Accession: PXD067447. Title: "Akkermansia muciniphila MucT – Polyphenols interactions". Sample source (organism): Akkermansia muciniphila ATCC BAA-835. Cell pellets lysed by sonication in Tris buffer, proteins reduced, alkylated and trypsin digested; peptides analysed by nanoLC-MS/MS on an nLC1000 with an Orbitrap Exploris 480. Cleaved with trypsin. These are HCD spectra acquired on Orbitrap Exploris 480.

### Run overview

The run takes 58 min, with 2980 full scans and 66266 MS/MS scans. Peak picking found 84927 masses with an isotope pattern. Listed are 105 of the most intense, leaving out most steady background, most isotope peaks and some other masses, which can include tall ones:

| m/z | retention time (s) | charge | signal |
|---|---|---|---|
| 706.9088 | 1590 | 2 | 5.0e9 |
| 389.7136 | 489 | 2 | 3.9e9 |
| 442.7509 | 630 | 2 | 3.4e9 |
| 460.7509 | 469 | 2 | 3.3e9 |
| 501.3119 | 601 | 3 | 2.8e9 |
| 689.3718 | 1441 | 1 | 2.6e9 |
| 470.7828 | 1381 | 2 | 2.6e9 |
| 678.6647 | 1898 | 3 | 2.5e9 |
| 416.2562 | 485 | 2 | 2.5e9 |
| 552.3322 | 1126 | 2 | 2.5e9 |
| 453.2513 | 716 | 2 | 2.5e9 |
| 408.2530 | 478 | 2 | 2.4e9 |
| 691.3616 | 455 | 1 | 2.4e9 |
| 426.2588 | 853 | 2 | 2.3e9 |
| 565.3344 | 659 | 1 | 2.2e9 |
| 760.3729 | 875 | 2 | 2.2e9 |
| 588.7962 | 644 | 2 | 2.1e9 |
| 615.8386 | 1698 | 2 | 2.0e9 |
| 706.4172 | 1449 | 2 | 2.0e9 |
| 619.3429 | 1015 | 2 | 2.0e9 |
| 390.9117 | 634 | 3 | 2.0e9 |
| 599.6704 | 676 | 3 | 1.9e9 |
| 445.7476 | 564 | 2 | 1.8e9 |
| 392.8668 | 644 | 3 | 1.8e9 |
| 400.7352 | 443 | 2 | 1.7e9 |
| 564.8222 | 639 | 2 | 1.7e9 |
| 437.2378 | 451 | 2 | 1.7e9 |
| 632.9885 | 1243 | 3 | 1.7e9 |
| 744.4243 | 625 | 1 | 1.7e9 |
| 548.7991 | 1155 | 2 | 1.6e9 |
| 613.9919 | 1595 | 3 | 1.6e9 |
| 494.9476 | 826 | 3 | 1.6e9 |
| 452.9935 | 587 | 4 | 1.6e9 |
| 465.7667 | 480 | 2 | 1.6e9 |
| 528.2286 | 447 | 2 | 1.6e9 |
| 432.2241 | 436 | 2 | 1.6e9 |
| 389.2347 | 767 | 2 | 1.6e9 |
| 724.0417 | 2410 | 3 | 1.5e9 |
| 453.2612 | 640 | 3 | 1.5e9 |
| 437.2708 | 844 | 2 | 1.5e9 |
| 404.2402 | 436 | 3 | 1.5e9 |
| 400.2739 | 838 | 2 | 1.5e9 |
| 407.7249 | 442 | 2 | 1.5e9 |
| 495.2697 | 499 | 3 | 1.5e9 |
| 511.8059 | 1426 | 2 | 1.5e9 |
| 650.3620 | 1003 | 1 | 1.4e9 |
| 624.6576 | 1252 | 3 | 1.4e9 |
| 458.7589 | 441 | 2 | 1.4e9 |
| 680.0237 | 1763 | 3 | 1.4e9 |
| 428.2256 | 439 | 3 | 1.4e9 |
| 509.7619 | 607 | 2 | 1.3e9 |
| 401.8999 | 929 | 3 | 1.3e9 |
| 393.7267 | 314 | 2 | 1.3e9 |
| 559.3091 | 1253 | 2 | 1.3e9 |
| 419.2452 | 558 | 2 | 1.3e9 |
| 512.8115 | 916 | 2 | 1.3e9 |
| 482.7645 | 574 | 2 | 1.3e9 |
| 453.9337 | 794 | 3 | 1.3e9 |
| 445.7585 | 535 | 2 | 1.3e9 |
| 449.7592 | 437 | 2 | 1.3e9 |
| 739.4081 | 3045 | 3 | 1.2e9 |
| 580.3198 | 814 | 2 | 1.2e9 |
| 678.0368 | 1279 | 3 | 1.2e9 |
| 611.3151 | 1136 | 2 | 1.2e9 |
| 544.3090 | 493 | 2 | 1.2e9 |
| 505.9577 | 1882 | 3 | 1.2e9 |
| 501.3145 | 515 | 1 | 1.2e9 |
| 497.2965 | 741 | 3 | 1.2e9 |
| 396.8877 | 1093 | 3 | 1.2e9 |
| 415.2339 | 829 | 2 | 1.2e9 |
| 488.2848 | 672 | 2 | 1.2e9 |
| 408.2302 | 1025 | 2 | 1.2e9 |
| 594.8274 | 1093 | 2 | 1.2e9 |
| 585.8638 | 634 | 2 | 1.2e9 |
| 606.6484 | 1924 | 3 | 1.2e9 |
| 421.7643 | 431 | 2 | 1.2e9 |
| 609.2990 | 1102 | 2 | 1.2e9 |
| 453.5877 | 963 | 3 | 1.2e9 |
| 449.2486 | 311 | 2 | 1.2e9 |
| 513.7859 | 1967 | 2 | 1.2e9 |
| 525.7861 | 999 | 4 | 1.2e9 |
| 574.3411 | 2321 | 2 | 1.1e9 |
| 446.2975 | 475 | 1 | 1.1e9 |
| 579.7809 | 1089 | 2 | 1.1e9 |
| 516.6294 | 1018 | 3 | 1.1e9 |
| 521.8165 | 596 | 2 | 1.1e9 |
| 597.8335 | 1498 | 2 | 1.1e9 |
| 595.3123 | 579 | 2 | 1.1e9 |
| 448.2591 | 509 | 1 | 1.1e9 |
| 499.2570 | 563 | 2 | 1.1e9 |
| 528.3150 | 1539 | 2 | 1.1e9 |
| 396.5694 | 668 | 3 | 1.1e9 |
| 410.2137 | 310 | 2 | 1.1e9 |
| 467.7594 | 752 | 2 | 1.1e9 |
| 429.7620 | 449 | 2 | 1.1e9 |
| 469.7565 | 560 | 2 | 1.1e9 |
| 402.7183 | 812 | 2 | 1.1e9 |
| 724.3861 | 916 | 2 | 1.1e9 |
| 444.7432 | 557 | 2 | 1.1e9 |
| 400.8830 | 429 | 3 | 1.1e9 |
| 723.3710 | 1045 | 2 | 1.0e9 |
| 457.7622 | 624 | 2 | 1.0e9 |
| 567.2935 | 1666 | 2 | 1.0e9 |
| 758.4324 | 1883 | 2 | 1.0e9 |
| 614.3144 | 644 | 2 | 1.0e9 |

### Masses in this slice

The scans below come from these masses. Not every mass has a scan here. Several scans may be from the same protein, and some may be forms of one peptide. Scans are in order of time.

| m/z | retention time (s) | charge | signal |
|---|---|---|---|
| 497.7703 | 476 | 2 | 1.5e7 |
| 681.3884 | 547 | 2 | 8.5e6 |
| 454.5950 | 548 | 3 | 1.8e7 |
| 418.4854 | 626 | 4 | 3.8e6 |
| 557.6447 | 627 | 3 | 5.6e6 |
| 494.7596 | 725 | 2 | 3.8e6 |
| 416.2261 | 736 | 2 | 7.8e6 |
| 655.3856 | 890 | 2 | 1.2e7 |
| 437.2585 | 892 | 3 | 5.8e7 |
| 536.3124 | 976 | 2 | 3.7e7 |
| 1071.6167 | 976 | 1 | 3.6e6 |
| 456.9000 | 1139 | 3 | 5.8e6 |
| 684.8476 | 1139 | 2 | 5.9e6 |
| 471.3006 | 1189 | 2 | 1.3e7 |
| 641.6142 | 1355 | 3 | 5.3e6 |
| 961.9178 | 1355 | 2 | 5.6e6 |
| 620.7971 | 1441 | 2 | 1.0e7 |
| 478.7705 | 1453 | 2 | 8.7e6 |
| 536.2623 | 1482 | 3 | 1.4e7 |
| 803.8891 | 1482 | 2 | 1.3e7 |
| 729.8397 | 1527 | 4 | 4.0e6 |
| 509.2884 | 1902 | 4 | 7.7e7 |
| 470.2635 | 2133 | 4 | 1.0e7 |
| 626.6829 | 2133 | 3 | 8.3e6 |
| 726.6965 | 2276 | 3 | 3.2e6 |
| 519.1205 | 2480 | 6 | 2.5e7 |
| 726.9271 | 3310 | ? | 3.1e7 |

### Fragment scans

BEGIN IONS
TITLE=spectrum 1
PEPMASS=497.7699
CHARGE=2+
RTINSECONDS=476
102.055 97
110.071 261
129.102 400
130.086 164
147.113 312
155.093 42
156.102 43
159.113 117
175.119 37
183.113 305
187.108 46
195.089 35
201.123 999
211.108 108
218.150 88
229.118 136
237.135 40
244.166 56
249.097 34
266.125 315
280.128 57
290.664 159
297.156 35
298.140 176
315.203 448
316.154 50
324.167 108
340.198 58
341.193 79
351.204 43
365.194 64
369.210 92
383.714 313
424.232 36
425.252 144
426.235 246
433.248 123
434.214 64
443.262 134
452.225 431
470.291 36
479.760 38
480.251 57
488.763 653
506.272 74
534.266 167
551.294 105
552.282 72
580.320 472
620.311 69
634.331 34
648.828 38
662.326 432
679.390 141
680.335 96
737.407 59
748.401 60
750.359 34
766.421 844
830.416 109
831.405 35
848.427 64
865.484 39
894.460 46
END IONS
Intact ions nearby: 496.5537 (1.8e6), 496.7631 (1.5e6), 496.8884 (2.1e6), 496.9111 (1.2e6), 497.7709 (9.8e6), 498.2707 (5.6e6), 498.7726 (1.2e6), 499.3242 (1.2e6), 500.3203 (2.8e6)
Candidate: EVSVHQPAK (almost certain)
What each peak is: {"147.113": "y1", "218.150": "y2", "315.203": "y3", "443.262": "y4", "580.320": "y5", "290.664": "y5^2+", "679.390": "y6", "340.198": "y6^2+", "766.421": "y7", "383.714": "y7^2+", "865.484": "y8", "433.248": "y8^2+", "229.118": "b2", "316.154": "b3", "552.282": "b5", "680.335": "b6", "848.427": "b8", "129.102": "y1-H2O", "130.086": "y1-NH3", "425.252": "y4-H2O", "426.235": "y4-NH3", "211.108": "b2-H2O", "298.140": "b3-H2O", "534.266": "b5-H2O", "662.326": "b6-H2O", "830.416": "b8-H2O", "831.405": "b8-NH3", "102.055": "a1", "201.123": "a2", "488.763": "parent-H2O^2+", "159.113": "VS-CO internal", "187.108": "VS internal", "237.135": "VH internal", "266.125": "HQ internal", "297.156": "QPA internal", "324.167": "SVH internal", "365.194": "VHQ internal", "434.214": "HQPA internal", "452.225": "SVHQ internal", "110.071": "imm(H)"}

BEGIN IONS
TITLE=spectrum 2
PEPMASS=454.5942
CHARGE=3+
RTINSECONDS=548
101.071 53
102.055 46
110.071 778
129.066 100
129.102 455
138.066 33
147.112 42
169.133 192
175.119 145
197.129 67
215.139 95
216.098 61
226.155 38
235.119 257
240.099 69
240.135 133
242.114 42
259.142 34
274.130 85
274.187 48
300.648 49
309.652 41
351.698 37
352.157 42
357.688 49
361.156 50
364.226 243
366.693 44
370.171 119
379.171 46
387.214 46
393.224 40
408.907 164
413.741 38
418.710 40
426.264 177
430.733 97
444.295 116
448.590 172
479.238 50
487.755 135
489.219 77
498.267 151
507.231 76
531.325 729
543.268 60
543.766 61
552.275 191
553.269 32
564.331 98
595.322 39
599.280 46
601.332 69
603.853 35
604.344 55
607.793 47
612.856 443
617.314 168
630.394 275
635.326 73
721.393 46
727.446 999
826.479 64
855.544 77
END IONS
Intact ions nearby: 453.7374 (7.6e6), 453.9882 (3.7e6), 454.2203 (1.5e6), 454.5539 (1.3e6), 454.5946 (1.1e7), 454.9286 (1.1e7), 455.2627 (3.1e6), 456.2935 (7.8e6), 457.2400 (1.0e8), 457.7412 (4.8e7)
Candidate: HPGSQKPVSGVIR (almost certain)
What each peak is: {"175.119": "y1", "444.295": "y4", "531.325": "y5", "630.394": "y6", "727.446": "y7", "364.226": "y7^2+", "855.544": "y8", "564.331": "y11^2+", "612.856": "y12^2+", "408.907": "y12^3+", "235.119": "b2", "379.171": "b4", "507.231": "b5", "635.326": "b6", "366.693": "b7^2+", "603.853": "y12-H2O^2+", "604.344": "y12-NH3^2+", "274.130": "b3-H2O", "489.219": "b5-H2O", "617.314": "b6-H2O", "309.652": "b6-NH3^2+", "357.688": "b7-H2O^2+", "479.238": "a5", "448.590": "parent-H2O^3+", "169.133": "PV-CO internal", "197.129": "PV internal", "216.098": "SQ internal", "226.155": "KP internal", "242.114": "PGS internal", "370.171": "PGSQ internal", "498.267": "PGSQK internal", "595.322": "PGSQKP internal", "101.071": "imm(Q)", "110.071": "imm(H)"}

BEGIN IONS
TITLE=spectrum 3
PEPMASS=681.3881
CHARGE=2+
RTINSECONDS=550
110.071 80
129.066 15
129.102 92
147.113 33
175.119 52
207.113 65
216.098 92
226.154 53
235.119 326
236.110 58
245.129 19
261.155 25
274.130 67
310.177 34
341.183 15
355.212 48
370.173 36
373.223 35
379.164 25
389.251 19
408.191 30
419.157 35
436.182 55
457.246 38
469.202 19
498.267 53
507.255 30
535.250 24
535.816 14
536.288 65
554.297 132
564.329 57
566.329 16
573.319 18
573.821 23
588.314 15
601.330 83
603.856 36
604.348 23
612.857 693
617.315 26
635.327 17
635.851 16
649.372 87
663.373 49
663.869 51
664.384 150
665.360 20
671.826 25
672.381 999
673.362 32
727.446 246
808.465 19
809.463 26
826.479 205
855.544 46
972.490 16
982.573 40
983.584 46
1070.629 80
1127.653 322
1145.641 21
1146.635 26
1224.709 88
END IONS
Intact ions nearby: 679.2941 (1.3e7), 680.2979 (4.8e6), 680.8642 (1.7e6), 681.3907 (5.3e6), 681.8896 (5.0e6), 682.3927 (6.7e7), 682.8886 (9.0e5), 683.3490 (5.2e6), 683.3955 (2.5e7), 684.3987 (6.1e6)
Same neutral mass as scan 2, in a different charge state and at about the same time. Recurring here: that scan's b2, b6, y1, y7, y8, y11^2+ and y12^2+.
Candidate: HPGSQKPVSGVIR (almost certain)
What each peak is: {"175.119": "y1", "727.446": "y7", "855.544": "y8", "1070.629": "y10", "535.816": "y10^2+", "1127.653": "y11", "564.329": "y11^2+", "1224.709": "y12", "612.857": "y12^2+", "235.119": "b2", "635.327": "b6", "603.856": "y12-H2O^2+", "604.348": "y12-NH3^2+", "274.130": "b3-H2O", "617.315": "b6-H2O", "672.381": "parent-H2O^2+", "216.098": "SQ internal", "226.154": "KP internal", "341.183": "PVSG internal", "370.173": "PGSQ internal", "498.267": "PGSQK internal", "110.071": "imm(H)"}

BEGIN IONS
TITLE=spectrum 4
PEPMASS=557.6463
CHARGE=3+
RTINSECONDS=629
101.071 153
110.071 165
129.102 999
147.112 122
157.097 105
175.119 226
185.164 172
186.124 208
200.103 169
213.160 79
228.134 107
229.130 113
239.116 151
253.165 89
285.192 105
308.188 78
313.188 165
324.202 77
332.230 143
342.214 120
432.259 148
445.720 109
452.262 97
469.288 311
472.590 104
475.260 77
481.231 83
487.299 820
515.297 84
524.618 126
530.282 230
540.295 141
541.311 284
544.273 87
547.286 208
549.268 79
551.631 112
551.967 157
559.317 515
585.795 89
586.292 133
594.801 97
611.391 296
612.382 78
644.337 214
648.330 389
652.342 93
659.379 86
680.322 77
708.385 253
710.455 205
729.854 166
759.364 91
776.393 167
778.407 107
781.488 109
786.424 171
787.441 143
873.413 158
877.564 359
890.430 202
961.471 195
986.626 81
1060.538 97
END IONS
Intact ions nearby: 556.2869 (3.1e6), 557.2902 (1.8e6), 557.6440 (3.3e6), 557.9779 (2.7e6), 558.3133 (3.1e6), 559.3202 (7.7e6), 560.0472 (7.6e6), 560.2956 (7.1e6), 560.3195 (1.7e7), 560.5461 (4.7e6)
Candidate: VGVKVQVANQTDKER (almost certain)
What each peak is: {"175.119": "y1", "432.259": "y3", "547.286": "y4", "648.330": "y5", "776.393": "y6", "890.430": "y7", "445.720": "y7^2+", "961.471": "y8", "1060.538": "y9", "594.801": "y10^2+", "644.337": "y11^2+", "708.385": "y12^2+", "472.590": "y12^3+", "786.424": "y14^2+", "524.618": "y14^3+", "157.097": "b2", "611.391": "b6", "710.455": "b7", "781.488": "b8", "759.364": "y6-NH3", "873.413": "y7-NH3", "585.795": "y10-H2O^2+", "586.292": "y10-NH3^2+", "129.102": "a2", "551.967": "parent-NH3^3+", "228.134": "VQ internal", "285.192": "GVK internal", "101.071": "imm(Q)"}
Looks chimeric with: AAGQQAIVSNR (2+, m/z 557.80): b3 200.103, y4 475.260, y6 659.379, y7 787.441

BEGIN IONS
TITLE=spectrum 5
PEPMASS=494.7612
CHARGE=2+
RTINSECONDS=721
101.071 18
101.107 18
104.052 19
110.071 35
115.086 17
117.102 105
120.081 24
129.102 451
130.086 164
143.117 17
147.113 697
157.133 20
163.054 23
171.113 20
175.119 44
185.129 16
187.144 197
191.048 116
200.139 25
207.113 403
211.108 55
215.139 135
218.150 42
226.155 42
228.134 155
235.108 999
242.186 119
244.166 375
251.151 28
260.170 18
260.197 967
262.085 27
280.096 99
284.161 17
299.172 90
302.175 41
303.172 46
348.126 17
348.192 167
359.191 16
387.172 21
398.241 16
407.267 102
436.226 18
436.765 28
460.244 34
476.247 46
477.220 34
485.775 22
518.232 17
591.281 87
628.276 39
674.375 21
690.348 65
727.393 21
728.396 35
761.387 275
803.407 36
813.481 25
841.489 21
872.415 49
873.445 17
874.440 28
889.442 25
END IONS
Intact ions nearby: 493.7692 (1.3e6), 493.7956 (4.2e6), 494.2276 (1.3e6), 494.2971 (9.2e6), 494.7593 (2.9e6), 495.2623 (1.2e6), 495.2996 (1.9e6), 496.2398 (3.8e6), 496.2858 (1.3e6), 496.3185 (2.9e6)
Candidate: VQAVMTDPK (almost certain)
What each peak is: {"147.113": "y1", "244.166": "y2", "359.191": "y3", "460.244": "y4", "591.281": "y5", "690.348": "y6", "761.387": "y7", "889.442": "y8", "228.134": "b2", "299.172": "b3", "398.241": "b4", "129.102": "y1-H2O", "130.086": "y1-NH3", "226.155": "y2-H2O", "872.415": "y8-NH3", "436.226": "y8-H2O^2+", "211.108": "b2-NH3", "200.139": "a2", "348.126": "MTD internal", "101.071": "imm(Q)", "101.107": "imm(K)", "104.052": "imm(M)"}

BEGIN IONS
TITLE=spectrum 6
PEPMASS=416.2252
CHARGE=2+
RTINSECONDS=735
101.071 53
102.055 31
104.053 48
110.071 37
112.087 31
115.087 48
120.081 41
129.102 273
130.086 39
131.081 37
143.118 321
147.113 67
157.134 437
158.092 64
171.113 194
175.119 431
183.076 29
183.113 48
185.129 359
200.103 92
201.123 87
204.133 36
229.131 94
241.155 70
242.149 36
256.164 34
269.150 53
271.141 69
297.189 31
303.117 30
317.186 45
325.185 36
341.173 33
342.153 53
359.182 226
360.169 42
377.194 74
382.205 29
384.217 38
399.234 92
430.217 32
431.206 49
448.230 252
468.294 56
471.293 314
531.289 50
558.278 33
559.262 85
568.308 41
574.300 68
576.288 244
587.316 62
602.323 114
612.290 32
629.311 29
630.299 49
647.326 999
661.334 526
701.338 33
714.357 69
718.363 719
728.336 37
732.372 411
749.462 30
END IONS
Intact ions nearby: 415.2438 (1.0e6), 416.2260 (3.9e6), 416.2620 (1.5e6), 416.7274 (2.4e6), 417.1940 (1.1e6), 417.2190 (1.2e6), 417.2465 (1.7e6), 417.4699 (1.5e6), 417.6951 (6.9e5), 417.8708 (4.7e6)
Candidate: VASCPGGLK (almost certain)
What each peak is: {"147.113": "y1", "471.293": "y5", "574.300": "y6", "661.334": "y7", "732.372": "y8", "171.113": "b2", "129.102": "y1-H2O", "130.086": "y1-NH3", "714.357": "y8-H2O", "143.118": "a2", "325.185": "PGGL internal"}

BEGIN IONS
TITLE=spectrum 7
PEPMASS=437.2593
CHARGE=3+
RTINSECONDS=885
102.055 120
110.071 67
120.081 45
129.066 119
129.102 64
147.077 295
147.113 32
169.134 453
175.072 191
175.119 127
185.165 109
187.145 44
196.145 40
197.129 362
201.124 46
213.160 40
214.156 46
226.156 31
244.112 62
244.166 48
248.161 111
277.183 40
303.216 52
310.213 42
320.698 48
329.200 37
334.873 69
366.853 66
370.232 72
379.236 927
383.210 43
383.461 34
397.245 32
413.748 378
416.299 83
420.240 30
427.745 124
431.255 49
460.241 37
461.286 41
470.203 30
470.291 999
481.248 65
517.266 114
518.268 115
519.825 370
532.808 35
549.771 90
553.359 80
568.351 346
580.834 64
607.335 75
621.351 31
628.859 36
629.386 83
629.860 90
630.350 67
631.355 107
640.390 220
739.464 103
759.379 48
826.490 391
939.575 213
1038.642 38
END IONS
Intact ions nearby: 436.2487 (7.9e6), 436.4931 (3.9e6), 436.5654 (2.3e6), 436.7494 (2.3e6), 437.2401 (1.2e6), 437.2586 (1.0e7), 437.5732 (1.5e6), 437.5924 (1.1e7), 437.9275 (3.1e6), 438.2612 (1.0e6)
Candidate: SSPVISVSHLKR (almost certain)
What each peak is: {"175.119": "y1", "303.216": "y2", "416.299": "y3", "553.359": "y4", "277.183": "y4^2+", "640.390": "y5", "320.698": "y5^2+", "739.464": "y6", "370.232": "y6^2+", "826.490": "y7", "413.748": "y7^2+", "939.575": "y8", "470.291": "y8^2+", "1038.642": "y9", "519.825": "y9^2+", "568.351": "y10^2+", "379.236": "y10^3+", "175.072": "b2", "461.286": "y8-H2O^2+", "147.077": "a2", "431.255": "parent-H2O^3+", "169.134": "PV-CO internal", "185.165": "VI-CO internal", "197.129": "PV internal", "201.124": "IS internal", "213.160": "VI internal", "310.213": "PVI internal", "397.245": "SPVI internal", "110.071": "imm(H)"}

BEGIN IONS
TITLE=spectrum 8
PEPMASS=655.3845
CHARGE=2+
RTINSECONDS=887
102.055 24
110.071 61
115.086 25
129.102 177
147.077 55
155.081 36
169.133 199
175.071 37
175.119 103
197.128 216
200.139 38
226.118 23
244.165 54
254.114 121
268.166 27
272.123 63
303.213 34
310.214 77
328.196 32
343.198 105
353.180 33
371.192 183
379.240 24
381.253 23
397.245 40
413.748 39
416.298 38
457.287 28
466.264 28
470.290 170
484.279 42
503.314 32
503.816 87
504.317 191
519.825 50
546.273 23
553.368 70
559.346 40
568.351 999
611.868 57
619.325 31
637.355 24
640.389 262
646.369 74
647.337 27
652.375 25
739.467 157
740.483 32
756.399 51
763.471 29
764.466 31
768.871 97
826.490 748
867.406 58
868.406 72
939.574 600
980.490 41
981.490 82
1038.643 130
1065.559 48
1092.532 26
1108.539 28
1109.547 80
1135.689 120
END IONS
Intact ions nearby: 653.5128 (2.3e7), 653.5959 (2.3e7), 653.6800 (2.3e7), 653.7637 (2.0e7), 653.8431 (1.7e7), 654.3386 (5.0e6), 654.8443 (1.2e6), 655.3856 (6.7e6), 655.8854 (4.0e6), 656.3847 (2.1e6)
The same neutral mass as scan 7, at another charge and at about the same time. Recurring here: scan 7's y5, y7, y7^2+, y8, y8^2+, y9, y9^2+ and y10^2+.
Candidate: SSPVISVSHLKR (almost certain)
What each peak is: {"175.119": "y1", "303.213": "y2", "416.298": "y3", "640.389": "y5", "826.490": "y7", "413.748": "y7^2+", "939.574": "y8", "470.290": "y8^2+", "1038.643": "y9", "519.825": "y9^2+", "1135.689": "y10", "568.351": "y10^2+", "611.868": "y11^2+", "175.071": "b2", "272.123": "b3", "371.192": "b4", "484.279": "b5", "559.346": "y10-H2O^2+", "254.114": "b3-H2O", "353.180": "b4-H2O", "466.264": "b5-H2O", "147.077": "a2", "343.198": "a4", "169.133": "PV-CO internal", "197.128": "PV internal", "310.214": "PVI internal", "397.245": "SPVI internal", "110.071": "imm(H)"}

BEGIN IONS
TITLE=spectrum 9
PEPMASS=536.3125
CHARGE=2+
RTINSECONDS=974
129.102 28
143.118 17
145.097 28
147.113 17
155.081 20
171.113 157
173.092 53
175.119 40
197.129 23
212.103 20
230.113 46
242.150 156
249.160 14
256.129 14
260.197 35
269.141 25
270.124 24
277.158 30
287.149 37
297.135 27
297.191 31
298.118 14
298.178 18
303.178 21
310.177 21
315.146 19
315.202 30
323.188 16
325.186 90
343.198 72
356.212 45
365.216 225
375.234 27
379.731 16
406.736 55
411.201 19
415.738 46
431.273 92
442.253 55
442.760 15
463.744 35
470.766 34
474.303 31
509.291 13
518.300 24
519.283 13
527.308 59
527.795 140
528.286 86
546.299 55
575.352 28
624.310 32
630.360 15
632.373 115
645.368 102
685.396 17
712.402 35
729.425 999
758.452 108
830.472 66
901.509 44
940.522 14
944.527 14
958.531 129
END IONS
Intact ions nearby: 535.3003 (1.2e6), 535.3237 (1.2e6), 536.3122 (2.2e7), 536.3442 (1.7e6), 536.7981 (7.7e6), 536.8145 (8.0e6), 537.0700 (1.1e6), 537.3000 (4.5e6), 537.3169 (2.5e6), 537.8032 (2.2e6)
Candidate: LGATPGTVTVR (almost certain)
What each peak is: {"175.119": "y1", "375.234": "y3", "474.303": "y4", "575.352": "y5", "632.373": "y6", "729.425": "y7", "365.216": "y7^2+", "830.472": "y8", "415.738": "y8^2+", "901.509": "y9", "958.531": "y10", "171.113": "b2", "242.150": "b3", "343.198": "b4", "712.402": "y7-NH3", "356.212": "y7-H2O^2+", "406.736": "y8-H2O^2+", "442.253": "y9-H2O^2+", "940.522": "y10-H2O", "470.766": "y10-H2O^2+", "325.186": "b4-H2O", "143.118": "a2", "315.202": "a4", "527.308": "parent-H2O^2+", "527.795": "parent-NH3^2+", "145.097": "AT-CO internal", "155.081": "PG internal", "173.092": "AT internal", "212.103": "GAT-H2O internal", "230.113": "GAT internal", "256.129": "TPG internal"}
Looks chimeric with: QWIVDQRK (2+, m/z 536.80): y1 147.113, b2 315.146, y3 431.273, y4 546.299, y5 645.368, y6 758.452, y7 944.527

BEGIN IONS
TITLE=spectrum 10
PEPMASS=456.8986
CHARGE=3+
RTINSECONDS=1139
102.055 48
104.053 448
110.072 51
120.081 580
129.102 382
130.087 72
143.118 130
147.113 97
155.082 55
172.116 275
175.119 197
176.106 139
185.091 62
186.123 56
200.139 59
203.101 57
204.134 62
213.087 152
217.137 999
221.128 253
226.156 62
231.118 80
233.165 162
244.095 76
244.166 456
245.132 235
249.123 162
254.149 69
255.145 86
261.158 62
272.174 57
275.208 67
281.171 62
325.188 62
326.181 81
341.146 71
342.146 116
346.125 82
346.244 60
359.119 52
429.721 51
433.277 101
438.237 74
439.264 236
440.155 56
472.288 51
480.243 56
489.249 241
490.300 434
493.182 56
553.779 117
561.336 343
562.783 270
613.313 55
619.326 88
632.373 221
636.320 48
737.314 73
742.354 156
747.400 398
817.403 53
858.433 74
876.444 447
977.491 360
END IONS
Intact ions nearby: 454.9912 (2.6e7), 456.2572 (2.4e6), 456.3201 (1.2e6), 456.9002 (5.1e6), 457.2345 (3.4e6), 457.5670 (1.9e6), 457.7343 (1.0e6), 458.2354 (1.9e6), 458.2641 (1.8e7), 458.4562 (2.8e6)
Candidate: MLFTEDAAGSAKK (almost certain)
What each peak is: {"147.113": "y1", "275.208": "y2", "346.244": "y3", "433.277": "y4", "490.300": "y5", "561.336": "y6", "281.171": "y6^2+", "632.373": "y7", "747.400": "y8", "876.444": "y9", "977.491": "y10", "489.249": "y10^2+", "562.783": "y11^2+", "619.326": "y12^2+", "245.132": "b2", "737.314": "b6", "129.102": "y1-H2O", "130.087": "y1-NH3", "472.288": "y5-H2O", "858.433": "y9-H2O", "429.721": "y9-H2O^2+", "480.243": "y10-H2O^2+", "553.779": "y11-H2O^2+", "217.137": "a2", "200.139": "AK internal", "221.128": "FT-CO internal", "233.165": "LF-CO internal", "249.123": "FT internal", "261.158": "LF internal", "346.125": "TED internal", "102.055": "imm(E)", "104.053": "imm(M)", "120.081": "imm(F)"}

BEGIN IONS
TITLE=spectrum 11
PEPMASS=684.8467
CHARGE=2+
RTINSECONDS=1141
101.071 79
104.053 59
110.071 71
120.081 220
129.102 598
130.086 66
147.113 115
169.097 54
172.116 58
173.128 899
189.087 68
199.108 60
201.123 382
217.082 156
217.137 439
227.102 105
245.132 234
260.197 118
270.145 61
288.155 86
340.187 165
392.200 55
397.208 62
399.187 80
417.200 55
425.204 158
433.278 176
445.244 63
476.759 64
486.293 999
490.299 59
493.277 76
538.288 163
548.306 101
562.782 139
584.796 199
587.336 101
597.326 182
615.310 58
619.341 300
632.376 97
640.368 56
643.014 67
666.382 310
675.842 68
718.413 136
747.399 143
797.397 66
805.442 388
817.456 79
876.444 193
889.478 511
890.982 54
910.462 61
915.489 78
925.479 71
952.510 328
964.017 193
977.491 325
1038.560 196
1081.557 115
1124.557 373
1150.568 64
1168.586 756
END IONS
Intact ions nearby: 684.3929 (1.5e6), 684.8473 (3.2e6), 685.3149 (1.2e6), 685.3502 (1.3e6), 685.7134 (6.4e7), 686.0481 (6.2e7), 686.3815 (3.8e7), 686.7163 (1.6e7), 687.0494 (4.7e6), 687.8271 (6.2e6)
Same neutral mass as scan 10, at another charge and at about the same time. The peaks in common include that scan's y1, y4, y5, y7, y8, y9, y10 and y11^2+.
Candidate: MLFTEDAAGSAKK (almost certain)
What each peak is: {"147.113": "y1", "433.278": "y4", "490.299": "y5", "632.376": "y7", "747.399": "y8", "876.444": "y9", "977.491": "y10", "1124.557": "y11", "562.782": "y11^2+", "245.132": "b2", "392.200": "b3", "129.102": "y1-H2O", "130.086": "y1-NH3", "217.137": "a2", "675.842": "parent-H2O^2+", "104.053": "imm(M)", "120.081": "imm(F)"}
Looks chimeric with: KPAKDQEQLKPALDAFQK (3+, m/z 685.71): y4 493.277, y8 889.478, b8 925.479, b9 1038.560

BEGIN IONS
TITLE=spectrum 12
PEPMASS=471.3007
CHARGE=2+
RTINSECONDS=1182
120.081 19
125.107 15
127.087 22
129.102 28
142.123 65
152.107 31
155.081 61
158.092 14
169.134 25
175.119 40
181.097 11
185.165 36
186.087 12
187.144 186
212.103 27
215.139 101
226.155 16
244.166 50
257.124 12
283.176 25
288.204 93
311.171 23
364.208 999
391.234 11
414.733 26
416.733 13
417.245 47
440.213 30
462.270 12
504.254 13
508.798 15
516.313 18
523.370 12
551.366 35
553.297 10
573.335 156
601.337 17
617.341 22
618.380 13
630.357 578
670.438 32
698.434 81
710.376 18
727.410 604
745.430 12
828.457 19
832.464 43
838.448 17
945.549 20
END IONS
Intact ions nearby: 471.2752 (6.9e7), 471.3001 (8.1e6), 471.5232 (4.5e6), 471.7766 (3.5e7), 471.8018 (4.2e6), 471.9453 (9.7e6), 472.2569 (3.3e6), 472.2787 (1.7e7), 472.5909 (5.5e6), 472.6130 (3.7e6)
Candidate: RVPVVFPK (highly likely)
What each peak is: {"244.166": "y2", "391.234": "y3", "551.366": "b5", "698.434": "b6", "129.102": "y1-H2O", "226.155": "y2-H2O", "523.370": "a5", "670.438": "a6", "120.081": "imm(F)"}
Looks chimeric with: LTPGGVELR (2+, m/z 471.28): y1 175.119, b2 215.139, y2 288.204, y3 417.245, y4 516.313, y5 573.335, y6 630.357, y7 727.410, y8 828.457

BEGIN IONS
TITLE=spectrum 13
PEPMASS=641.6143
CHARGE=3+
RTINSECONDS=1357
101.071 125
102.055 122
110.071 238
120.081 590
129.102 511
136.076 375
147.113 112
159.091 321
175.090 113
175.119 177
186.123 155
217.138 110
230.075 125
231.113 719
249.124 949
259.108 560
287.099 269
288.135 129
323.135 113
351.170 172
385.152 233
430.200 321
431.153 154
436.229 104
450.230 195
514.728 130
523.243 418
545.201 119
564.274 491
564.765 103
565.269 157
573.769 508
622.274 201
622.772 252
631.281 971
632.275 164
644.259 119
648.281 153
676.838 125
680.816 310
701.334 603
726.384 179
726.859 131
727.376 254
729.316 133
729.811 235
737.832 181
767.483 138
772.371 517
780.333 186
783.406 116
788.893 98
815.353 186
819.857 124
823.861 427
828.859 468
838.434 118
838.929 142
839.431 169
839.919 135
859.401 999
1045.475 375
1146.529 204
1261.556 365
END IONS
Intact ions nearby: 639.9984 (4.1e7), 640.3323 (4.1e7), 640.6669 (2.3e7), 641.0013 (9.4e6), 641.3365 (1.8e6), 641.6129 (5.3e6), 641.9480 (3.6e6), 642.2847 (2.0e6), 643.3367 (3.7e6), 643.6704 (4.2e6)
Candidate: EFGDNVDTWSAHNSTSR (almost certain)
What each peak is: {"175.119": "y1", "450.230": "y4", "564.274": "y5", "701.334": "y6", "351.170": "y6^2+", "772.371": "y7", "859.401": "y8", "430.200": "y8^2+", "1045.475": "y9", "523.243": "y9^2+", "1146.529": "y10", "573.769": "y10^2+", "1261.556": "y11", "631.281": "y11^2+", "680.816": "y12^2+", "737.832": "y13^2+", "823.861": "y15^2+", "514.728": "y9-NH3^2+", "564.765": "y10-H2O^2+", "622.274": "y11-H2O^2+", "622.772": "y11-NH3^2+", "815.353": "y15-NH3^2+", "259.108": "b2-H2O", "431.153": "b4-H2O", "545.201": "b5-H2O", "102.055": "a1", "249.124": "a2", "230.075": "DN internal", "287.099": "GDN internal", "288.135": "TW internal", "110.071": "imm(H)", "120.081": "imm(F)", "159.091": "imm(W)"}

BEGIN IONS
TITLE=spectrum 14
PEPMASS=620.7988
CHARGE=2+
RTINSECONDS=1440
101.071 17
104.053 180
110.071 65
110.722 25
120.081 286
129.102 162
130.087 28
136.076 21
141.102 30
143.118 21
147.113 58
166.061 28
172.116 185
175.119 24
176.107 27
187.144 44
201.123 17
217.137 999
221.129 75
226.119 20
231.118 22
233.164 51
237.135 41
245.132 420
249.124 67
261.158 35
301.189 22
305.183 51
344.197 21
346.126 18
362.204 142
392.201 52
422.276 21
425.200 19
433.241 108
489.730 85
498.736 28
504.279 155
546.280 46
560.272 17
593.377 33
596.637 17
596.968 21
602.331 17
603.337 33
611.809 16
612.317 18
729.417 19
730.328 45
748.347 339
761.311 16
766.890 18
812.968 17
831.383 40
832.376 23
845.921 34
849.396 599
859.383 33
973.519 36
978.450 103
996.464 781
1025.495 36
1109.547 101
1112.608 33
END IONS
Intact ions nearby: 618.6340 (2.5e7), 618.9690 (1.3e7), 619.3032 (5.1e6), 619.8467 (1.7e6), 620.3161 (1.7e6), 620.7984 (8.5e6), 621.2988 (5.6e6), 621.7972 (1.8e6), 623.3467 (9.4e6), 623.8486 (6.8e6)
Relative to scan 10, this peptide measures about 128.09 Da lighter. The peaks in common include that scan's b2 and y1. Shifted by that mass: that scan's y4 to 305.183 (y3 here), y5 to 362.204 (y4 here), y6 to 433.241 (y5 here), y7 to 504.279 (y6 here), y9 to 748.347 (y8 here).
Candidate: MLFTEDAAGSAK (almost certain)
What each peak is: {"147.113": "y1", "305.183": "y3", "362.204": "y4", "433.241": "y5", "504.279": "y6", "748.347": "y8", "849.396": "y9", "425.200": "y9^2+", "996.464": "y10", "498.736": "y10^2+", "1109.547": "y11", "245.132": "b2", "392.201": "b3", "129.102": "y1-H2O", "130.087": "y1-NH3", "201.123": "y2-NH3", "344.197": "y4-H2O", "831.383": "y9-H2O", "832.376": "y9-NH3", "978.450": "y10-H2O", "489.730": "y10-H2O^2+", "217.137": "a2", "221.129": "FT-CO internal", "233.164": "LF-CO internal", "249.124": "FT internal", "261.158": "LF internal", "346.126": "TED internal", "104.053": "imm(M)", "120.081": "imm(F)"}

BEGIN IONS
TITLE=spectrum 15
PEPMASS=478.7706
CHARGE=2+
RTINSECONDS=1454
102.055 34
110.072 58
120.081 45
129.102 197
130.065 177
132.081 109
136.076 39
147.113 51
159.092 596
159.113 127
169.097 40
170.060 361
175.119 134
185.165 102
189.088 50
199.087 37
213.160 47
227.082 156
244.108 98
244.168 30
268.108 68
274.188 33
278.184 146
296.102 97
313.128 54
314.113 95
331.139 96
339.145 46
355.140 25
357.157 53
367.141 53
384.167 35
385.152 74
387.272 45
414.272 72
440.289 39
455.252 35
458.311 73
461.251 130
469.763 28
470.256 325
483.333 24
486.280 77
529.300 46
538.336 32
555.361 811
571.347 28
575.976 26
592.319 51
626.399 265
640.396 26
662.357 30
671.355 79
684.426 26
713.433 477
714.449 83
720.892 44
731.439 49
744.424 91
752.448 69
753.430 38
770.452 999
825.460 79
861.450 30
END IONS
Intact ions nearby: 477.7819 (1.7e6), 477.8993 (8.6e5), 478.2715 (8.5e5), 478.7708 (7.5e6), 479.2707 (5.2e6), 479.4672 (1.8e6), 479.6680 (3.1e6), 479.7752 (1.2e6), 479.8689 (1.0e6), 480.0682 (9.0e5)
Candidate: WGSAPALVR (almost certain)
What each peak is: {"175.119": "y1", "274.188": "y2", "387.272": "y3", "458.311": "y4", "555.361": "y5", "278.184": "y5^2+", "626.399": "y6", "713.433": "y7", "770.452": "y8", "244.108": "b2", "331.139": "b3", "538.336": "y5-NH3", "752.448": "y8-H2O", "753.430": "y8-NH3", "313.128": "b3-H2O", "384.167": "b4-H2O", "469.763": "parent-H2O^2+", "470.256": "parent-NH3^2+", "169.097": "AP internal", "185.165": "LV-CO internal", "213.160": "LV internal", "159.092": "imm(W)"}

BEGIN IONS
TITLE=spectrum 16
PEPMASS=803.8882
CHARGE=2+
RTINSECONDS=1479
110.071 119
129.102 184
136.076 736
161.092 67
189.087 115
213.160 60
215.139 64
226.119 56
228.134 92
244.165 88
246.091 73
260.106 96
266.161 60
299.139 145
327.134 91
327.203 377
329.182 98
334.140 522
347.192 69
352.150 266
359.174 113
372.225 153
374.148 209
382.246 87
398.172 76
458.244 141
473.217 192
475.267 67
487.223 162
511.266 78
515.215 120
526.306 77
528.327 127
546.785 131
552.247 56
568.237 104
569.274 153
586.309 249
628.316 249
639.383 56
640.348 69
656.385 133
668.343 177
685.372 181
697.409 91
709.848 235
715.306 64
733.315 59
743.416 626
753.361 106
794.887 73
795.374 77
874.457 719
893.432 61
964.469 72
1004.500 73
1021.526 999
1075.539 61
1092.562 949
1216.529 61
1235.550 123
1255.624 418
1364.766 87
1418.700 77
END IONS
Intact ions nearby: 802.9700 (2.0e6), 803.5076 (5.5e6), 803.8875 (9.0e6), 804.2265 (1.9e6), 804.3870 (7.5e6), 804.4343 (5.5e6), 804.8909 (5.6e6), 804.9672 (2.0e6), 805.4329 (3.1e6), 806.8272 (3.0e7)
Candidate: TSYYAFMSQRPQK (almost certain)
What each peak is: {"372.225": "y3", "528.327": "y4", "656.385": "y5", "743.416": "y6", "874.457": "y7", "1021.526": "y8", "511.266": "y8^2+", "1092.562": "y9", "546.785": "y9^2+", "1255.624": "y10", "628.316": "y10^2+", "1418.700": "y11", "709.848": "y11^2+", "753.361": "y12^2+", "189.087": "b2", "352.150": "b3", "515.215": "b4", "733.315": "b6", "1235.550": "b10", "129.102": "y1-H2O", "1004.500": "y8-NH3", "1075.539": "y9-NH3", "334.140": "b3-H2O", "568.237": "b5-H2O", "715.306": "b6-H2O", "161.092": "a2", "794.887": "parent-H2O^2+", "795.374": "parent-NH3^2+", "226.119": "PQ internal", "299.139": "YY-CO internal", "327.134": "YY internal", "398.172": "YYA internal", "136.076": "imm(Y)"}

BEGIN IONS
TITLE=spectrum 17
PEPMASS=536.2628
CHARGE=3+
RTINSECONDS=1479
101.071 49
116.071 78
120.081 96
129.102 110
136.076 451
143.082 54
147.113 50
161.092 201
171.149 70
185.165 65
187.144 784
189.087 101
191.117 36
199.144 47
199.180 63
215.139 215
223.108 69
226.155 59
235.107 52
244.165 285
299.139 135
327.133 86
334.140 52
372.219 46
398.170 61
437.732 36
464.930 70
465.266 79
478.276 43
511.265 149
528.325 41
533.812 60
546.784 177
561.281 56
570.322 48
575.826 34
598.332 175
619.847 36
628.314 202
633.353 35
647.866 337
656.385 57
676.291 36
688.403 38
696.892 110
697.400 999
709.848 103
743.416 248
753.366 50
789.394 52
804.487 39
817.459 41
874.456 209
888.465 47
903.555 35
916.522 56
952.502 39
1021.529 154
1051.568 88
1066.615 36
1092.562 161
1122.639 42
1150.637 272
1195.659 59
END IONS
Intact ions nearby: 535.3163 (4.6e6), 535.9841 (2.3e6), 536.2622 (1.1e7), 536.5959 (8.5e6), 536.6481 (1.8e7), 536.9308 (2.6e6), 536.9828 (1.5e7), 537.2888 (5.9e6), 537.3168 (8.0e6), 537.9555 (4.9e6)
Same neutral mass as scan 16, in a different charge state and at about the same time. Shared peaks include scan 16's y7, y8, y8^2+, y9, y9^2+, y10^2+, y11^2+ and y12^2+.
Candidate: TSYYAFMSQRPQK (highly likely)
What each peak is: {"147.113": "y1", "528.325": "y4", "656.385": "y5", "743.416": "y6", "874.456": "y7", "437.732": "y7^2+", "1021.529": "y8", "511.265": "y8^2+", "1092.562": "y9", "546.784": "y9^2+", "628.314": "y10^2+", "709.848": "y11^2+", "753.366": "y12^2+", "189.087": "b2", "129.102": "y1-H2O", "334.140": "b3-H2O", "161.092": "a2", "398.170": "YYA internal", "101.071": "imm(Q)", "120.081": "imm(F)", "136.076": "imm(Y)"}
Looks chimeric with: TIVVEYVARVPHPK (3+, m/z 536.65): b2 215.139, y2 244.165, y4 478.276, y7 804.487, y8 903.555, y9 1066.615, y10 1195.659

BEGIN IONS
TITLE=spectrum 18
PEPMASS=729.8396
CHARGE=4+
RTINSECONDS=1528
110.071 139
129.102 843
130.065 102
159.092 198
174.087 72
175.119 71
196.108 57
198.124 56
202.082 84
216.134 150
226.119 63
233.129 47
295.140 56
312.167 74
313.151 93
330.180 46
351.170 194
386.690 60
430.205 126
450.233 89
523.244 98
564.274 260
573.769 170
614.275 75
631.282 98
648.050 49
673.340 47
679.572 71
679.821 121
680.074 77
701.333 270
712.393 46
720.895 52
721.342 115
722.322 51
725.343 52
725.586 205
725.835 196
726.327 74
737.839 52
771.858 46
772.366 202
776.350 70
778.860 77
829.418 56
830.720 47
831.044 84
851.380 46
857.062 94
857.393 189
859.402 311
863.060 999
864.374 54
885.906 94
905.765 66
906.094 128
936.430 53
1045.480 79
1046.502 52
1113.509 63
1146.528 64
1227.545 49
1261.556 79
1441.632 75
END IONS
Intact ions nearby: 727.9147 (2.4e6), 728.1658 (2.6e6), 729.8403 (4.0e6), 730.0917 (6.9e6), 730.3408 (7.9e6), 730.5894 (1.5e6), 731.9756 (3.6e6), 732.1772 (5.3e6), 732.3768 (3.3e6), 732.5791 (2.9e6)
Compared with scan 13, the neutral mass is about 993.51 Da heavier. The peaks in common include that scan's y8^2+, y9, y9^2+, y10, y10^2+, y11, y11^2+ and y13^2+.
Candidate: NSKPYFTREFGDNVDTWSAHNSTSR (almost certain)
What each peak is: {"175.119": "y1", "450.233": "y4", "564.274": "y5", "701.333": "y6", "351.170": "y6^2+", "772.366": "y7", "386.690": "y7^2+", "859.402": "y8", "430.205": "y8^2+", "1045.480": "y9", "523.244": "y9^2+", "1146.528": "y10", "573.769": "y10^2+", "1261.556": "y11", "631.282": "y11^2+", "737.839": "y13^2+", "776.350": "y20^3+", "863.060": "y22^3+", "905.765": "y23^3+", "679.572": "y23^4+", "202.082": "b2", "330.180": "b3", "778.860": "b13^2+", "885.906": "b15^2+", "936.430": "b16^2+", "312.167": "b3-H2O", "313.151": "b3-NH3", "174.087": "a2", "725.343": "parent-H2O^4+", "725.586": "parent-NH3^4+", "198.124": "SK-H2O internal", "216.134": "SK internal", "110.071": "imm(H)", "159.092": "imm(W)", "679.821": "y23^4+ 13C", "680.074": "y23^4+ 13C2", "725.835": "parent-NH3^4+ 13C", "906.094": "y23^3+ 13C"}

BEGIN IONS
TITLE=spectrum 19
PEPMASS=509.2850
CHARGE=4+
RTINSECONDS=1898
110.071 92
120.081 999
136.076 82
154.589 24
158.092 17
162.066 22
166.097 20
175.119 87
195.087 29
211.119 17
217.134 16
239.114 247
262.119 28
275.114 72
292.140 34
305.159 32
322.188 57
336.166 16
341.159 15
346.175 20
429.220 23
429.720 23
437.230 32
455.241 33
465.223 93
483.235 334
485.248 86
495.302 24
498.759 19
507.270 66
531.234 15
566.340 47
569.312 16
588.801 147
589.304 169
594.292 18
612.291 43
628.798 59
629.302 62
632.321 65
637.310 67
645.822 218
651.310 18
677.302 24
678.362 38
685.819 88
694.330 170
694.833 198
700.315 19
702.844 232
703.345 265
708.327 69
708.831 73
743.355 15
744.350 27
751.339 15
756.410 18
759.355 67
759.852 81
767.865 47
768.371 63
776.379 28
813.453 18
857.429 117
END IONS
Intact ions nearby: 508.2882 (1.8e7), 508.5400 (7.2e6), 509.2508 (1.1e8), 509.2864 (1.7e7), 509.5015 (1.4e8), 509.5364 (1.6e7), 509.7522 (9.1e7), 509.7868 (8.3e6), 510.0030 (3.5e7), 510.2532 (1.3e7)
Candidate: RVAPAALDAMIEKVGLSHR (highly likely)
What each peak is: {"175.119": "y1", "569.312": "y5", "678.362": "y12^2+", "495.302": "b5", "566.340": "b6", "498.759": "b10^2+", "158.092": "y1-NH3", "120.081": "b2-NH3^2+", "110.071": "imm(H)"}
Looks chimeric with: HTPFFNNYRPQFYFR (4+, m/z 509.25): b2 239.114, y2 322.188, b3 336.166, b4 483.235, y3 485.248, y4 632.321, b6 744.350, y6 857.429

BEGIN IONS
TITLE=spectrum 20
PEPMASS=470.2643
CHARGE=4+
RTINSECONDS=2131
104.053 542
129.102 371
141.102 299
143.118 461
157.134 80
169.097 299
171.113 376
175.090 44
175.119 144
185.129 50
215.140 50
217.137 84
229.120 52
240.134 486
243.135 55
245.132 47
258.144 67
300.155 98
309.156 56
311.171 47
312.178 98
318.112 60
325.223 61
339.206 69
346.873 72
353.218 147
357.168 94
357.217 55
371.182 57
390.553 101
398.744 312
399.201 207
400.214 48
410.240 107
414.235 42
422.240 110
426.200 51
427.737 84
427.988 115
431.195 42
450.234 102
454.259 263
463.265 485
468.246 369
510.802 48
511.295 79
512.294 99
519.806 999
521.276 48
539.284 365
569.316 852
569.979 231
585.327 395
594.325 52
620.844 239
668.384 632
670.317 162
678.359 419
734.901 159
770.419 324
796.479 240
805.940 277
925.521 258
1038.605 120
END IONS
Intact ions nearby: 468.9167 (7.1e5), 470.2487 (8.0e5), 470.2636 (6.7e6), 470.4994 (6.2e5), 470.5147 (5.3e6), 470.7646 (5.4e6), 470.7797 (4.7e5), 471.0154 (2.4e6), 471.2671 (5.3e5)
Compared with scan 19, this peptide measures about 156.08 Da lighter. Shared peaks include scan 19's y1, y5 and y12^2+.
Candidate: VAPAALDAMIEKVGLSHR (almost certain)
What each peak is: {"175.119": "y1", "312.178": "y2", "512.294": "y4", "569.316": "y5", "668.384": "y6", "796.479": "y7", "398.744": "y7^2+", "925.521": "y8", "463.265": "y8^2+", "1038.605": "y9", "519.806": "y9^2+", "346.873": "y9^3+", "585.327": "y10^2+", "390.553": "y10^3+", "620.844": "y11^2+", "414.235": "y11^3+", "678.359": "y12^2+", "734.901": "y13^2+", "770.419": "y14^2+", "805.940": "y15^2+", "569.979": "y16^3+", "427.737": "y16^4+", "171.113": "b2", "339.206": "b4", "410.240": "b5", "454.259": "y8-H2O^2+", "510.802": "y9-H2O^2+", "511.295": "y9-NH3^2+", "143.118": "a2", "141.102": "AP-CO internal", "157.134": "AL-CO internal", "169.097": "AP internal", "185.129": "AL internal", "215.140": "IE-CO internal", "217.137": "MI-CO internal", "229.120": "LD internal", "240.134": "APA internal", "243.135": "IE internal", "245.132": "MI internal", "258.144": "EK internal", "300.155": "ALD internal", "311.171": "APAA internal", "318.112": "DAM internal", "353.218": "PAAL internal", "431.195": "LDAM internal", "468.246": "PAALD internal", "539.284": "PAALDA internal", "104.053": "imm(M)", "427.988": "y16^4+ 13C"}

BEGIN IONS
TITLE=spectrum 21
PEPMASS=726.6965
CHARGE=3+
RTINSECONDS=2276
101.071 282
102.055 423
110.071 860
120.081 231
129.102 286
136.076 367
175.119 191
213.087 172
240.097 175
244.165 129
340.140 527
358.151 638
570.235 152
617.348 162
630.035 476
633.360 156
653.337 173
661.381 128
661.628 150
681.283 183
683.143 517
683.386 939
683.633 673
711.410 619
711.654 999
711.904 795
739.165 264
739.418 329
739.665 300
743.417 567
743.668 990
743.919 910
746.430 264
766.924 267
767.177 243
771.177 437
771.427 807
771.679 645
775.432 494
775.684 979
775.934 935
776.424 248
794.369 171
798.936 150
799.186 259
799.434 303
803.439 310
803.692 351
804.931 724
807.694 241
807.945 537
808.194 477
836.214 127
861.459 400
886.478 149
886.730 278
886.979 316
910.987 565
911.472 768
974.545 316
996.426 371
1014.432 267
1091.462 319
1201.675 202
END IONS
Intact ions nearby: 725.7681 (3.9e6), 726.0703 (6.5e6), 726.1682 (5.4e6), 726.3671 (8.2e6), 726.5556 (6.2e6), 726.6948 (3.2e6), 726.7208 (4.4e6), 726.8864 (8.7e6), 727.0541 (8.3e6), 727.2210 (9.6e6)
Candidate: GYHPDPFYGGILDAFRQPK (highly likely)
What each peak is: {"244.165": "y2", "746.430": "y6", "861.459": "y7", "974.545": "y8", "1201.675": "y11", "804.931": "y14^2+", "653.337": "y17^3+", "358.151": "b3", "570.235": "b5", "1091.462": "b10", "129.102": "y1-H2O", "340.140": "b3-H2O", "101.071": "imm(Q)", "110.071": "imm(H)", "120.081": "imm(F)", "136.076": "imm(Y)"}

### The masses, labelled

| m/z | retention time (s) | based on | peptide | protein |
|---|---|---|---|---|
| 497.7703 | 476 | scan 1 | EVSVHQPAK | Cytochrome bd ubiquinol oxidase subunit I (B2UM69) |
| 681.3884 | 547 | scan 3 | HPGSQKPVSGVIR | Glycoside hydrolase family 2 sugar binding (B2UP07) |
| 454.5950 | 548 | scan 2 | HPGSQKPVSGVIR | Glycoside hydrolase family 2 sugar binding (B2UP07) |
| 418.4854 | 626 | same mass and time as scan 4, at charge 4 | VGVKVQVANQTDKER | Glycoside hydrolase family 2 sugar binding (B2UP07) |
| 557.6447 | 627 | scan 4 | VGVKVQVANQTDKER | Glycoside hydrolase family 2 sugar binding (B2UP07) |
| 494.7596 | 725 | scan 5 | VQAVMTDPK | Glycoside hydrolase family 2 sugar binding (B2UP07) |
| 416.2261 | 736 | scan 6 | VASCPGGLK | Glycoside hydrolase family 2 sugar binding (B2UP07) |
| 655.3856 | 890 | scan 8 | SSPVISVSHLKR | ABC transporter related (B2UMW8) |
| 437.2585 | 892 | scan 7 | SSPVISVSHLKR | ABC transporter related (B2UMW8) |
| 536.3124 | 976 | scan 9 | LGATPGTVTVR | Glycoside hydrolase family 2 sugar binding (B2UP07) |
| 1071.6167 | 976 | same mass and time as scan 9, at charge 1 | LGATPGTVTVR | Glycoside hydrolase family 2 sugar binding (B2UP07) |
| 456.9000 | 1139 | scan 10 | MLFTEDAAGSAKK | Glycoside hydrolase family 2 sugar binding (B2UP07) |
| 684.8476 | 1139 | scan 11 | MLFTEDAAGSAKK | Glycoside hydrolase family 2 sugar binding (B2UP07) |
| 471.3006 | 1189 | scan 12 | RVPVVFPK | Glycoside hydrolase family 2 sugar binding (B2UP07) |
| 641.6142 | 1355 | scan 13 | EFGDNVDTWSAHNSTSR | Glycoside hydrolase family 2 sugar binding (B2UP07) |
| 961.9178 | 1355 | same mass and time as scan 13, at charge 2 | EFGDNVDTWSAHNSTSR | Glycoside hydrolase family 2 sugar binding (B2UP07) |
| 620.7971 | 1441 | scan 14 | MLFTEDAAGSAK | Glycoside hydrolase family 2 sugar binding (B2UP07) |
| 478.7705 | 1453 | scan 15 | WGSAPALVR | Glycoside hydrolase family 2 sugar binding (B2UP07) |
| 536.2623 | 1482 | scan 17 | TSYYAFMSQRPQK | Glycoside hydrolase family 2 sugar binding (B2UP07) |
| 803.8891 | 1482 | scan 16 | TSYYAFMSQRPQK | Glycoside hydrolase family 2 sugar binding (B2UP07) |
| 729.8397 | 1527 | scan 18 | NSKPYFTREFGDNVDTWSAHNSTSR | Glycoside hydrolase family 2 sugar binding (B2UP07) |
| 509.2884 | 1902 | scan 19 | RVAPAALDAMIEKVGLSHR | ABC transporter related (B2UMW8) |
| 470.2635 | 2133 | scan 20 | VAPAALDAMIEKVGLSHR | ABC transporter related (B2UMW8) |
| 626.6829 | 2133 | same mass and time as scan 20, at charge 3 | VAPAALDAMIEKVGLSHR | ABC transporter related (B2UMW8) |
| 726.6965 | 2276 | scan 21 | GYHPDPFYGGILDAFRQPK | Glycoside hydrolase family 2 sugar binding (B2UP07) |
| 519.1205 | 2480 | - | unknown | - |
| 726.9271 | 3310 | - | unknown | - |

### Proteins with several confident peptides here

- Scans 2, 3, 4, 5, 6, 9, 10, 11, 12, 13, 14, 15, 16, 17, 18 and 21: 13 peptides of Glycoside hydrolase family 2 sugar binding (Amuc_0539, B2UP07). These scans cover residues 246-260, 264-272, 527-551, 602-633, 681-697, 809-828, 833-845 and 855-867 of its 913 residues.
- Scans 7, 8, 19 and 20: 3 peptides of ABC transporter related (Amuc_0335, B2UMW8). These scans cover residues 2-13 and 118-136 of its 248 residues.